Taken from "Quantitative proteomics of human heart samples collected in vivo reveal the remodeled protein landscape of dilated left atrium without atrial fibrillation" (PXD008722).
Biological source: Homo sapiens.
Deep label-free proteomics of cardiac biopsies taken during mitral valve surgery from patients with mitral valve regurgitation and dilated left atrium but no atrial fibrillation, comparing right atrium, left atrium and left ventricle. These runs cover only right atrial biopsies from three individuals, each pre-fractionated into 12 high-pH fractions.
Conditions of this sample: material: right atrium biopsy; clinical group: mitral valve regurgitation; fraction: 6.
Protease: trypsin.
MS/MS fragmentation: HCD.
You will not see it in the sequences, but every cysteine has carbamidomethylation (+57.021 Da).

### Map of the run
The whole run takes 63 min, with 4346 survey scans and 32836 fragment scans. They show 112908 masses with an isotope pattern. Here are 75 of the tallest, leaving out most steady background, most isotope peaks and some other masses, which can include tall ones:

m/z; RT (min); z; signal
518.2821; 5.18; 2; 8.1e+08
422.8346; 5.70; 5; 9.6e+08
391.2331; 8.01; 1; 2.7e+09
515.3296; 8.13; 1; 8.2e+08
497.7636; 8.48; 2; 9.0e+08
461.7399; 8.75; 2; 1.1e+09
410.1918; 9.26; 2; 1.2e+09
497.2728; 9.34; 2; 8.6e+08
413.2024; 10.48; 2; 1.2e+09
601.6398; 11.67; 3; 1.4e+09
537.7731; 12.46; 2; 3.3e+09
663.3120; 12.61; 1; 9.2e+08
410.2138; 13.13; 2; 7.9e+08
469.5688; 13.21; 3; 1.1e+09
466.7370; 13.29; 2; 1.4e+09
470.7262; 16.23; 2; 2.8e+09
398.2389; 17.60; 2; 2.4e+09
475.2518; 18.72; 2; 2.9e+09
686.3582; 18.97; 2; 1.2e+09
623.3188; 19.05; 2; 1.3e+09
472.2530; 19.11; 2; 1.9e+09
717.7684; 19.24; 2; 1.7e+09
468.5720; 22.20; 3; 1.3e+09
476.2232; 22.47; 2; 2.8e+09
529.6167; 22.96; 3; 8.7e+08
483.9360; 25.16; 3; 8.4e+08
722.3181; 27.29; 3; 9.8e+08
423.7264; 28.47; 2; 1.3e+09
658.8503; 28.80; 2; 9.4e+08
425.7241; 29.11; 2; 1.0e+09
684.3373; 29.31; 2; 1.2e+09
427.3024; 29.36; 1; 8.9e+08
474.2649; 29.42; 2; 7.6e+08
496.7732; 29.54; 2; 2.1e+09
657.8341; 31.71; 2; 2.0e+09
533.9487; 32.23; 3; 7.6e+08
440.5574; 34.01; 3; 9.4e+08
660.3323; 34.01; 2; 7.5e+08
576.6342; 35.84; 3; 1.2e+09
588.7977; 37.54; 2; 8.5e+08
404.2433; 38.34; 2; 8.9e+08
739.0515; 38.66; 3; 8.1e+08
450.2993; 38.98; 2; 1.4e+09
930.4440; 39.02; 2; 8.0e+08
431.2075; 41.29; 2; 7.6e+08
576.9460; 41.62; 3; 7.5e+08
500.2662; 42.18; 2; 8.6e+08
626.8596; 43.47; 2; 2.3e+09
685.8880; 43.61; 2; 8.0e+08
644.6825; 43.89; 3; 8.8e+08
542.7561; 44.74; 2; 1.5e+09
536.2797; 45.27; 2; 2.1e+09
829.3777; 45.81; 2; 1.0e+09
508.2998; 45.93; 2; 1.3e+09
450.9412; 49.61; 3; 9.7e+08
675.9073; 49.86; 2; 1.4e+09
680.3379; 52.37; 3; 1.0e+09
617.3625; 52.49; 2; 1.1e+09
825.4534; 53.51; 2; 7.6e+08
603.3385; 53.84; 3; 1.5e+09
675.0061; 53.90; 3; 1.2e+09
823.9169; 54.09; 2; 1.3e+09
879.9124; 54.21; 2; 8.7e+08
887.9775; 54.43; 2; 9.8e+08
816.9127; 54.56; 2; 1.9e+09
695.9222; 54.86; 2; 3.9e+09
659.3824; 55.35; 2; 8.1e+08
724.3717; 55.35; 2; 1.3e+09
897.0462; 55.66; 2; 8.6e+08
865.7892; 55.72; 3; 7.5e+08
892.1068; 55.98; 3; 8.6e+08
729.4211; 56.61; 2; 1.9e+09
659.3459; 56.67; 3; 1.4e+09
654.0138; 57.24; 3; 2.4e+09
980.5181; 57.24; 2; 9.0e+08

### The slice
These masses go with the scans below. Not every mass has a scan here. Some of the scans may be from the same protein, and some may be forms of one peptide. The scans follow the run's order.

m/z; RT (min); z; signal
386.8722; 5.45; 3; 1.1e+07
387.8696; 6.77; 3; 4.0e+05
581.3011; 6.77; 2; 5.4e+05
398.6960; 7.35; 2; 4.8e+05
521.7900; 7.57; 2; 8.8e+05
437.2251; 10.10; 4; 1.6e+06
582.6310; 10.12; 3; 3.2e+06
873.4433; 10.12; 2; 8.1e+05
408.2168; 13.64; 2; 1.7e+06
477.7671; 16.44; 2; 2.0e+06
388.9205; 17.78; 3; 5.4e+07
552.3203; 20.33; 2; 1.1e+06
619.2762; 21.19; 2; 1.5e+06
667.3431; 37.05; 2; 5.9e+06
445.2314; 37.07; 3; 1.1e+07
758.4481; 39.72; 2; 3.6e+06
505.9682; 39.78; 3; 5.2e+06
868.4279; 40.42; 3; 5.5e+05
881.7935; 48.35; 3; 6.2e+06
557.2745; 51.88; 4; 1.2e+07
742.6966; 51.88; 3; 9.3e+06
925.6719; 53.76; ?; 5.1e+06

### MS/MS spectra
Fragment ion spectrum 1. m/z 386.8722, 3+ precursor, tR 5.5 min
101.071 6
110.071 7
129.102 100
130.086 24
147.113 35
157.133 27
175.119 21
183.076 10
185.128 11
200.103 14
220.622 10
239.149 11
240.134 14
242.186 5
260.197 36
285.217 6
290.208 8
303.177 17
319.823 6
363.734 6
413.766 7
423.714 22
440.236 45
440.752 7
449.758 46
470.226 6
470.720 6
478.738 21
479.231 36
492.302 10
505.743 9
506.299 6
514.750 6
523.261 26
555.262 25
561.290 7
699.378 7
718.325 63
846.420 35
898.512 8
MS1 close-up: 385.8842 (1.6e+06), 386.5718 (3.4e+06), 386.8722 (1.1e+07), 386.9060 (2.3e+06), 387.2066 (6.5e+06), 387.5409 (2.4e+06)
What each peak is:
ion	m/z
y1+ +R	175.119
y2+ +Q	303.177
y3+ +H	440.236
y3++	220.622
y4+ +D	555.262
y5+ +Y	718.325
y6+ +K	846.420
y6++	423.714
y8++ +AQ	523.261
b2+ +LA	185.128
y7-H2O++	478.738
y7-NH3++	479.231
y8-NH3++	514.750
a2+	157.133
int(AQ)	200.103
imm(Q)	101.071
imm(H)	110.071
Possible sequences:
1) LAQKYDHQR, 0.99
Source protein: Calponin-1 (CNN1, P51911)

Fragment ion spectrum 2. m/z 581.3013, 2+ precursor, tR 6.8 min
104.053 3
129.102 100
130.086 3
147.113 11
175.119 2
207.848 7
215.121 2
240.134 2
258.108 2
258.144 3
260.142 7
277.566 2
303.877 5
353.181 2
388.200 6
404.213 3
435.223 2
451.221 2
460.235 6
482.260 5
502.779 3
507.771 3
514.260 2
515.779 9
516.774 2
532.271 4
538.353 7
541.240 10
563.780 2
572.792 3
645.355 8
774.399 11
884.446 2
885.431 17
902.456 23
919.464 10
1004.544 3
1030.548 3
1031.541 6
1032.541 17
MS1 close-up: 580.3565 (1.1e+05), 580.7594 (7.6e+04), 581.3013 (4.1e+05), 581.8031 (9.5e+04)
What each peak is:
ion	m/z
y1+ +K	147.113
y3+ +QE	404.213
y4+ +Q	532.271
y5+ +I	645.355
y6+ +E	774.399
y7+ +Q	902.456
y8+ +K	1030.548
y8++	515.779
b2+ +MK	260.142
b3+ +Q	388.200
y1-H2O+	129.102
y1-NH3+	130.086
y2-H2O+	258.144
y4-H2O+	514.260
y7-H2O+	884.446
y7-NH3+	885.431
imm(M)	104.053
Possible sequences:
1) MKQEIQQEK, 0.99
Source protein: Dystonin (DST, Q03001)

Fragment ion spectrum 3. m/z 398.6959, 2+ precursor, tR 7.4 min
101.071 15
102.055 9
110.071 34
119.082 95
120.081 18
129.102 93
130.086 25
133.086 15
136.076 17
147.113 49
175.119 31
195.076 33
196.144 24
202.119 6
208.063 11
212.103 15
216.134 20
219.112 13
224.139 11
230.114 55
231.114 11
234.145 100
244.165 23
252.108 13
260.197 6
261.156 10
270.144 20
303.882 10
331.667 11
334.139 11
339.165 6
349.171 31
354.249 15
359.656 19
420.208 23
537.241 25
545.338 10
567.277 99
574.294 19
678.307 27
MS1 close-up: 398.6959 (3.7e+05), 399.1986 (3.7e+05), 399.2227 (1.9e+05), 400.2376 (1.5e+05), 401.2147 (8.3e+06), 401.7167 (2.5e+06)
What each peak is:
ion	m/z
y1+ +K	147.113
y2+ +S	234.145
y3+ +D	349.171
y4+ +A	420.208
y5+ +F	567.277
b2+ +TQ	230.114
y1-H2O+	129.102
y1-NH3+	130.086
y2-H2O+	216.134
y6-NH3+	678.307
y6-H2O++	339.165
b2-H2O+	212.103
a2+	202.119
int(FA)	219.112
int(FAD)	334.139
imm(Q)	101.071
imm(F)	120.081
Possible sequences:
1) TQFADSK, 0.99
Source protein: Dystonin (DST, Q03001)

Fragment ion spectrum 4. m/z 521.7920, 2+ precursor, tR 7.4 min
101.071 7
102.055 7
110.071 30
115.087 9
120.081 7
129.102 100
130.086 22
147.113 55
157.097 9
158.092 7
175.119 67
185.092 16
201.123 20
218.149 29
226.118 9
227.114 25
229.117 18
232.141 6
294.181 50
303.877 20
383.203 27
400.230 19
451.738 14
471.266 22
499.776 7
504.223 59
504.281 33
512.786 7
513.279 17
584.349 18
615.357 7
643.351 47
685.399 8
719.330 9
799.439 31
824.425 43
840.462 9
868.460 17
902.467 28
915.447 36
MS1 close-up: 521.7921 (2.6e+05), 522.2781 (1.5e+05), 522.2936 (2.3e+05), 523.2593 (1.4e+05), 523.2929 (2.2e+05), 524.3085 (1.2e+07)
What each peak is:
ion	m/z
y1+ +R	175.119
y3+ +PQ	400.230
y4+ +A	471.266
y5+ +L	584.349
y6+ +T	685.399
y7+ +N	799.439
b6+	643.351
b8+ +PQ	868.460
y1-NH3+	158.092
y3-NH3+	383.203
b2-NH3+	227.114
a6+	615.357
a8+	840.462
precursor-H2O++	512.786
precursor-NH3++	513.279
imm(Q)	101.071
Possible sequences:
1) SRNTLAPQR, 0.99
Source protein: Sorting nexin-21 (SNX21, Q969T3)

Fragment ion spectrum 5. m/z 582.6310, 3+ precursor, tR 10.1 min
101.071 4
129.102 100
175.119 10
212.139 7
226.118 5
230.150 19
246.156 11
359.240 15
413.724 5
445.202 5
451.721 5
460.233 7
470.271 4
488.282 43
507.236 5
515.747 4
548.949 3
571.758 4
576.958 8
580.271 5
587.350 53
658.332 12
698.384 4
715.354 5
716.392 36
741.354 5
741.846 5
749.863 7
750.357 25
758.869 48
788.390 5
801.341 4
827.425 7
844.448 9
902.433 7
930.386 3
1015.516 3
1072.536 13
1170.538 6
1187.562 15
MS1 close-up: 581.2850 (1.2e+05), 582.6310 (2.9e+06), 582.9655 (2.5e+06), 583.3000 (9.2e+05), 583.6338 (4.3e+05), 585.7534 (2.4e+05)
What each peak is:
ion	m/z
y1+ +R	175.119
y2+ +A	246.156
y3+ +I	359.240
y4+ +E	488.282
y5+ +V	587.350
y6+ +E	716.392
y7+ +Q	844.448
y9+ +GN	1015.516
y10+ +G	1072.536
y11+ +D	1187.562
y12++ +K	658.332
y13++ +N	715.354
y14++ +S	758.869
y15+++ +K	548.949
b2+ +TK	230.150
b8+	788.390
b9+ +N	902.433
b9++	451.721
b10++ +Q	515.747
b11++ +E	580.271
y4-H2O+	470.271
y6-H2O+	698.384
y7-NH3+	827.425
y7-H2O++	413.724
y11-NH3+	1170.538
y14-H2O++	749.863
y14-NH3++	750.357
b2-H2O+	212.139
b10-NH3++	507.236
b11-NH3++	571.758
precursor-NH3+++	576.958
int(SNKD)	445.202
imm(Q)	101.071
Possible sequences:
1) TKSNKDGGNQEVEIAR, 0.98
Source protein: cAMP-dependent protein kinase type II-alpha regulatory subunit (PRKAR2A, P13861)

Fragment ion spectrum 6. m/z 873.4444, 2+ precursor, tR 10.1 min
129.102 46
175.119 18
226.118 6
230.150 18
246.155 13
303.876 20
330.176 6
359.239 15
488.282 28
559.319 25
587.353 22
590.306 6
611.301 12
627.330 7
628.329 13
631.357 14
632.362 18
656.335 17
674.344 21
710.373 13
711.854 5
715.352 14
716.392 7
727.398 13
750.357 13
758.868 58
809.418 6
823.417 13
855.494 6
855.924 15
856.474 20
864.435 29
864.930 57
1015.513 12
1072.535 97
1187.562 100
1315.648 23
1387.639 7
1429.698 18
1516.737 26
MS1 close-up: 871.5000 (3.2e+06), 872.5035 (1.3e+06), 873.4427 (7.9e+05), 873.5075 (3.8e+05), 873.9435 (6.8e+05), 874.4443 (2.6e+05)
Same neutral mass as scan 5, at another charge and at about the same time. Shared peaks include scan 5's y4+, y5+, y6+, y9+, y10+, y11+, y13++ and y14++.
What each peak is:
ion	m/z
y1+ +R	175.119
y2+ +A	246.155
y3+ +I	359.239
y4+ +E	488.282
y5+ +V	587.353
y6+ +E	716.392
y9+ +GNQ	1015.513
y10+ +G	1072.535
y11+ +D	1187.562
y12+ +K	1315.648
y13+ +N	1429.698
y13++	715.352
y14+ +S	1516.737
y14++	758.868
b2+ +TK	230.150
b5+ +SNK	559.319
b6+ +D	674.344
b13+	1387.639
y14-NH3++	750.357
b6-H2O+	656.335
precursor-H2O++	864.435
precursor-NH3++	864.930
int(KSN)	330.176
Possible sequences:
1) TKSNKDGGNQEVEIAR, 0.99
Source protein: cAMP-dependent protein kinase type II-alpha regulatory subunit (PRKAR2A, P13861)

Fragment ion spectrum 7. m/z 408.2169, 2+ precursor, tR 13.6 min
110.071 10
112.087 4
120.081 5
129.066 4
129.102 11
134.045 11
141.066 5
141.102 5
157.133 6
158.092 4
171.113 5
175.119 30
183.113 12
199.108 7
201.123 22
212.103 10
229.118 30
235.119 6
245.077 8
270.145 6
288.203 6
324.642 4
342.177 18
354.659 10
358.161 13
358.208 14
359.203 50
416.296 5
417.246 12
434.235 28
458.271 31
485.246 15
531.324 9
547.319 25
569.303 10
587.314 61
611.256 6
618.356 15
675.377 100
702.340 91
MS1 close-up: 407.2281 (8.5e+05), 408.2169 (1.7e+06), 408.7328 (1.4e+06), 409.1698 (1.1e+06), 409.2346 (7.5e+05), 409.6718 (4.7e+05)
What each peak is:
ion	m/z
y1+ +R	175.119
y3+ +PS	359.203
y4+ +V	458.271
y5+ +E	587.314
y6+ +D	702.340
b2+ +ID	229.118
b3+ +E	358.161
y1-NH3+	158.092
y3-NH3+	342.177
y5-H2O+	569.303
a2+	201.123
int(DE)	245.077
imm(R-NH3)	112.087
Possible sequences:
1) IDEVPSR, 0.99
Source protein: Coiled-coil domain-containing protein 93 (CCDC93, Q567U6)

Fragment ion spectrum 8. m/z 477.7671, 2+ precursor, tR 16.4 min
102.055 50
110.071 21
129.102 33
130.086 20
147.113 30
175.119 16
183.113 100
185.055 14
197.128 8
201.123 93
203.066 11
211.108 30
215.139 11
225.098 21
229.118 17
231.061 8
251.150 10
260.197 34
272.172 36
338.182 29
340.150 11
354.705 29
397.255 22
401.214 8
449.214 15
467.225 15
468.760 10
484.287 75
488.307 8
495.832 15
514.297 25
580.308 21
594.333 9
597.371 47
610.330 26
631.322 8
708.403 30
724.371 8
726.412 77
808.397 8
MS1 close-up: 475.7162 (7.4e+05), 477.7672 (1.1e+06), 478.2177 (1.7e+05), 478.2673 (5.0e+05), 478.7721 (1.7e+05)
What each peak is:
ion	m/z
y1+ +K	147.113
y2+ +L	260.197
y3+ +H	397.255
y4+ +S	484.287
y5+ +I	597.371
y6+ +E	726.412
b2+ +EV	229.118
y1-H2O+	129.102
y1-NH3+	130.086
y6-H2O+	708.403
y6-H2O++	354.705
b2-H2O+	211.108
b3-H2O+	340.150
a1+	102.055
a2+	201.123
precursor-H2O++	468.760
int(SH)	225.098
int(HL)	251.150
int(ISH)	338.182
int(EISH)	467.225
imm(H)	110.071
Possible sequences:
1) EVEISHLK, 0.99
Source protein: Thyroid receptor-interacting protein 11 (TRIP11, Q15643)

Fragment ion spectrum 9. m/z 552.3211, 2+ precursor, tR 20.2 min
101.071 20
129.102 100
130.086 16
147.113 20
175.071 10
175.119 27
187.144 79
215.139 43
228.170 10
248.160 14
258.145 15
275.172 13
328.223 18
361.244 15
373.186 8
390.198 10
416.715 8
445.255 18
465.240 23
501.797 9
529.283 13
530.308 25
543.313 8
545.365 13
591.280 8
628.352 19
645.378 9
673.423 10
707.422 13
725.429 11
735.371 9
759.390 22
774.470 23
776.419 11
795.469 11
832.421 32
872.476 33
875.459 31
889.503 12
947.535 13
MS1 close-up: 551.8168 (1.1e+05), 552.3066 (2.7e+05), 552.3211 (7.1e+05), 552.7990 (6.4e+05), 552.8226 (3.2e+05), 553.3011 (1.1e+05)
What each peak is:
ion	m/z
y1+ +R	175.119
y5+	645.378
y6+ +M	776.419
y7+ +L	889.503
y8++ +I	501.797
b2+ +TI	215.139
b3+ +L	328.223
y4-NH3+	529.283
y5-NH3+	628.352
y6-NH3+	759.390
y7-NH3+	872.476
a2+	187.144
precursor-H2O++	543.313
Possible sequences:
1) TILMVTNRR, 0.99
Source protein: Intermembrane lipid transfer protein VPS13C (VPS13C, Q709C8)

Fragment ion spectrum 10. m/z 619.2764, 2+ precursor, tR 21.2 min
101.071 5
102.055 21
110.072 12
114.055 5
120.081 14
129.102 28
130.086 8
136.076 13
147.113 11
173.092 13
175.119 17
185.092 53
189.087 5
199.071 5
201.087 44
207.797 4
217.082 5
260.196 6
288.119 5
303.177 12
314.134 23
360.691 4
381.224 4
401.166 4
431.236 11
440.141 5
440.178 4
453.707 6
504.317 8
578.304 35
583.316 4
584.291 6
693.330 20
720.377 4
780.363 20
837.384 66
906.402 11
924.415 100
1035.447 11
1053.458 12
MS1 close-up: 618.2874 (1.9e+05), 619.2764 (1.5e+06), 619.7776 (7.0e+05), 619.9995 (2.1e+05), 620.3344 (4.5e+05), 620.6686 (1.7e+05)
What each peak is:
ion	m/z
y1+ +R	175.119
y2+ +Q	303.177
y3+ +Q	431.236
y4+ +F	578.304
y5+ +D	693.330
y6+ +S	780.363
y7+ +G	837.384
y8+ +S	924.415
y9+ +E	1053.458
b1+ +[Acetyl]-A	114.055
b2+ +A	185.092
b3+ +E	314.134
b4+ +S	401.166
y8-H2O+	906.402
y8-H2O++	453.707
y9-H2O+	1035.447
b5-H2O+	440.178
int(AE-CO)	173.092
int(ES-CO)	189.087
int(ES-H2O)	199.071
int(AE)	201.087
int(ES)	217.082
int(AES)	288.119
imm(Q)	101.071
imm(E)	102.055
imm(F)	120.081
Possible sequences:
1) [Acetyl]-AAESGSDFQQR, 0.99
Source protein: Peptidylprolyl isomerase domain and WD repeat-containing protein 1 (PPWD1, Q96BP3)

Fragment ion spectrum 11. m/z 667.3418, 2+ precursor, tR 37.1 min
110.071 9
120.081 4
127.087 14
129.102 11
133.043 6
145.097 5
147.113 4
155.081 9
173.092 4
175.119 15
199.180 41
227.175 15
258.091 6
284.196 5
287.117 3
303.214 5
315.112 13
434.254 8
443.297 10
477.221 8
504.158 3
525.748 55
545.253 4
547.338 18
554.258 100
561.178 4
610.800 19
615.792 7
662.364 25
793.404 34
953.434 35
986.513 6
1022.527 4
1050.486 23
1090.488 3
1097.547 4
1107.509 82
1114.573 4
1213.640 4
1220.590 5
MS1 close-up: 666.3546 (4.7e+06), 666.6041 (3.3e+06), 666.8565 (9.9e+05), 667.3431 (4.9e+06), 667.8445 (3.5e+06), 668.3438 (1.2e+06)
What each peak is:
ion	m/z
y1+ +R	175.119
y2+ +K	303.214
y3+ +M	434.254
y4+ +I	547.338
y5+ +D	662.364
y6+ +M	793.404
y7+ +C	953.434
y7++	477.221
y8+ +P	1050.486
y8++	525.748
y9+ +G	1107.509
y9++	554.258
y10+ +L	1220.590
y10++	610.800
b2+ +LL	227.175
b3+ +G	284.196
y9-NH3+	1090.488
y9-H2O++	545.253
a2+	199.180
int(GP-CO)	127.087
int(GP)	155.081
int(PC)	258.091
int(GPC)	315.112
int(PCMD)	504.158
imm(C(cam))	133.043
Possible sequences:
1) LLGPCMDIMKR, 0.99
Source protein: cAMP-dependent protein kinase type II-alpha regulatory subunit (PRKAR2A, P13861)
Apparently also in the isolation window: ATSTAELLVQGEEEVPAKK/3 at m/z 667.36, with y1+ 147.113, b2+ 173.092, y4+ 443.297, y9+ 986.513, y10+ 1114.573, y11+ 1213.640

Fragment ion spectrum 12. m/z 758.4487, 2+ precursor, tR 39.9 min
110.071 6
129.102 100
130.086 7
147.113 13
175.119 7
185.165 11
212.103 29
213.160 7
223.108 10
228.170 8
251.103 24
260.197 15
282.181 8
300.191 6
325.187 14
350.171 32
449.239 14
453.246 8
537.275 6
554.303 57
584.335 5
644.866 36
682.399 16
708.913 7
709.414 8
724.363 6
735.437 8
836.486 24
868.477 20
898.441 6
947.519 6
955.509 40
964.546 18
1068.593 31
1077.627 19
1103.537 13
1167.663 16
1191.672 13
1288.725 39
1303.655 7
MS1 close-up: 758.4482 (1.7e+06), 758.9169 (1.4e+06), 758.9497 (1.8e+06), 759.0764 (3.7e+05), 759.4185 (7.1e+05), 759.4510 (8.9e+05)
What each peak is:
ion	m/z
y1+ +K	147.113
y2+ +L	260.197
y6+	735.437
y7+ +T	836.486
y8+ +Q	964.546
y9+ +L	1077.627
y10+ +N	1191.672
y11+ +P	1288.725
y11++	644.866
y12++ +K	708.913
b2+ +VK	228.170
y1-H2O+	129.102
y1-NH3+	130.086
y8-NH3+	947.519
int(PNL)	325.187
int(PNLQ)	453.246
y12++ isotope	709.414
Possible sequences:
1) VKPNLQTFNTILK, 0.99
Source protein: Small ribosomal subunit protein mS39 (PTCD3, Q96EY7)
Apparently also in the isolation window: SYVVLSWKPPGQR/2 at m/z 758.92, with y1+ 175.119, b2+ 251.103, b3+ 350.171, b4+ 449.239, y5+ 554.303, y6+ 682.399, y7+ 868.477, y8+ 955.509, y9+ 1068.593, y10+ 1167.663

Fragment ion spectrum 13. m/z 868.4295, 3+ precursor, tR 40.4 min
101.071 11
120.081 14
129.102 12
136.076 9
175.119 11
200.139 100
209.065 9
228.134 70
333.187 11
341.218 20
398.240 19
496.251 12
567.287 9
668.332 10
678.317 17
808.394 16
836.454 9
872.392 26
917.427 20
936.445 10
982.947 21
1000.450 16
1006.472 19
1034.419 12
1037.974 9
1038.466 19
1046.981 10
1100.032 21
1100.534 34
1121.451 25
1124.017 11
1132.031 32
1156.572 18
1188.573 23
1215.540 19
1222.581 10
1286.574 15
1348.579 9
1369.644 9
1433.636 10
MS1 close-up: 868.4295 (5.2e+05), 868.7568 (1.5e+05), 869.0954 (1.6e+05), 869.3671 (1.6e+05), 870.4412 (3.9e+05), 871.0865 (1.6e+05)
What each peak is:
ion	m/z
y1+ +R	175.119
y3+ +GT	333.187
y4+ +Y	496.251
y5+ +A	567.287
y6+ +T	668.332
y8+ +GM[Oxidation]	872.392
y9+ +Q	1000.450
y11+ +SQ	1215.540
y12+ +A	1286.574
y13+ +F	1433.636
y17++	917.427
y18++ +M	982.947
y19++ +Q	1046.981
y21++ +GL	1132.031
y22++ +I	1188.573
b2+ +NI	228.134
b3+ +I	341.218
b4+ +G	398.240
y8-CH4SO+	808.394
y9-CH4SO+	936.445
y12-CH4SO+	1222.581
y13-CH4SO+	1369.644
y19-H2O++	1037.974
y19-NH3++	1038.466
y21-CH4SO++	1100.032
y22-CH4SO++	1156.572
a2+	200.139
imm(Q)	101.071
imm(F)	120.081
imm(Y)	136.076
y21-CH4SO++ isotope	1100.534
Possible sequences:
1) NIIGLQMGTNKFASQQGM[Oxidation]TAYGTR, 0.99
Source protein: Calponin-1 (CNN1, P51911)

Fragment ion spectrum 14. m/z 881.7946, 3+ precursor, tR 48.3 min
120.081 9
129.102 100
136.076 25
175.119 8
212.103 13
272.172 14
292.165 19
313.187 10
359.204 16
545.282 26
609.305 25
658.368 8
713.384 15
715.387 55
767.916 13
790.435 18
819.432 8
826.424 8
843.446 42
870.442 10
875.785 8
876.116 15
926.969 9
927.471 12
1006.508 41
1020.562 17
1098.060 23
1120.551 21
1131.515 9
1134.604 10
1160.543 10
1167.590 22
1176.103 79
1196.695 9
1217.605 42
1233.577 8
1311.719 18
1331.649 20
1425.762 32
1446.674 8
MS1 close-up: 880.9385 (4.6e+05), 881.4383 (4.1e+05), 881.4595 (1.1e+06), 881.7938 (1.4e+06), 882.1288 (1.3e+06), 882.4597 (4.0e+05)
What each peak is:
ion	m/z
y1+ +R	175.119
y2+ +P	272.172
y3+ +S	359.204
y4+ +W	545.282
y5+ +I	658.368
y6+ +G	715.387
y7+ +Q	843.446
y8+ +Y	1006.508
y9+ +N	1120.551
y10+ +P	1217.605
y10++	609.305
y11+ +N	1331.649
y12+ +D	1446.674
y16++	926.969
y18++ +WR	1098.060
y20++ +GV	1176.103
b2+ +YK	292.165
b6+	790.435
b10+	1196.695
b11+ +D	1311.719
b12+ +N	1425.762
b12++	713.384
y7-NH3+	826.424
y20-NH3++	1167.590
precursor-NH3+++	875.785
int(NP)	212.103
imm(Y)	136.076
precursor-NH3+++ isotope	876.116
y16++ isotope	927.471
Possible sequences:
1) YKGVWRPPLVDNPNYQGIWSPR as its M+1 isotope, 0.99
Source protein: Calmegin (CLGN, O14967)

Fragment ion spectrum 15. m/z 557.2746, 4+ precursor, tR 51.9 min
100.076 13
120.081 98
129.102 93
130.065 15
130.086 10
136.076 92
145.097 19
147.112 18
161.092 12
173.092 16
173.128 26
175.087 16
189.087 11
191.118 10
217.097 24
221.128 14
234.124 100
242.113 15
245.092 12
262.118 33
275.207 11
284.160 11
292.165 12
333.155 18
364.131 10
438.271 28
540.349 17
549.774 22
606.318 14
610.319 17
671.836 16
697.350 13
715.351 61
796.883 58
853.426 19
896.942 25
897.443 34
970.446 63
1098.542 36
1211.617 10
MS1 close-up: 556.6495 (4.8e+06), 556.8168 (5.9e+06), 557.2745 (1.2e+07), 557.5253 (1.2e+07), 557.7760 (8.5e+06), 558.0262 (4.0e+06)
What each peak is:
ion	m/z
y1+ +K	147.112
y2+ +K	275.207
y3+ +Y	438.271
y5+ +GD	610.319
y6+ +S	697.350
y9+ +GDT	970.446
y10+ +K	1098.542
y10++	549.774
y11+ +I	1211.617
y11++	606.318
y12++ +M	671.836
y13++ +S	715.351
y14++ +Y	796.883
y15++ +L	853.426
y16++ +S	896.942
b2+ +NF	262.118
b3+ +A	333.155
y1-H2O+	129.102
y1-NH3+	130.086
b2-NH3+	245.092
a2+	234.124
int(AT-CO)	145.097
int(TS-CO)	161.092
int(AT)	173.092
int(TS)	189.087
int(YK)	292.165
imm(F)	120.081
imm(Y)	136.076
y16++ isotope	897.443
Possible sequences:
1) NFATSLYSMIKGDTSGDYKK, 0.99
Source protein: Annexin A5 (ANXA5, P08758)

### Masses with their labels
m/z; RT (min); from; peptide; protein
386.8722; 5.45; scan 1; LAQKYDHQR; CNN1
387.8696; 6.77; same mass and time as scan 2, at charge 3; MKQEIQQEK; DST
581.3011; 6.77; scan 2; MKQEIQQEK; DST
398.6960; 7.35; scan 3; TQFADSK; DST
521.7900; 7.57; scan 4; SRNTLAPQR; SNX21
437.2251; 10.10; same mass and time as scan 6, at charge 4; TKSNKDGGNQEVEIAR; PRKAR2A
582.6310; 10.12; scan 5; TKSNKDGGNQEVEIAR; PRKAR2A
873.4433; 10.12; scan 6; TKSNKDGGNQEVEIAR; PRKAR2A
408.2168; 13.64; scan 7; IDEVPSR; CCDC93
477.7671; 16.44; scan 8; EVEISHLK; TRIP11
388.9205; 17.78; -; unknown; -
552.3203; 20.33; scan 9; TILMVTNRR; VPS13C
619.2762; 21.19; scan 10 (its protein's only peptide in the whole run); [Acetyl]-AAESGSDFQQR; PPWD1 (rests on one peptide)
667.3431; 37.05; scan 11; LLGPCMDIMKR; PRKAR2A
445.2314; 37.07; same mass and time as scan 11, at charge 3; LLGPCMDIMKR; PRKAR2A
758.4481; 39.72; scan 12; VKPNLQTFNTILK; PTCD3
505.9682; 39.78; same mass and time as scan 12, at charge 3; VKPNLQTFNTILK; PTCD3
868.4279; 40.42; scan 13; NIIGLQMGTNKFASQQGM[Oxidation]TAYGTR; CNN1
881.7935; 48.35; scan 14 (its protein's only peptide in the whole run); YKGVWRPPLVDNPNYQGIWSPR as its M+1 isotope; CLGN (rests on one peptide)
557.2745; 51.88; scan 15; NFATSLYSMIKGDTSGDYKK; ANXA5
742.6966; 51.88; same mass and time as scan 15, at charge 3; NFATSLYSMIKGDTSGDYKK; ANXA5
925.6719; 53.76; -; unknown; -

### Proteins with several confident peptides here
- Scans 1 and 13: 2 peptides of Calponin-1 (CNN1, P51911). These scans cover residues 22-30 and 162-185 of its 297 residues.
- Scans 2 and 3: 2 peptides of Dystonin (DST, Q03001). These scans cover residues 4782-4790 and 7480-7486 of its 7570 residues.
- Scans 5, 6 and 11: 2 peptides of cAMP-dependent protein kinase type II-alpha regulatory subunit (PRKAR2A, P13861). These scans cover residues 314-329 and 370-380 of its 404 residues.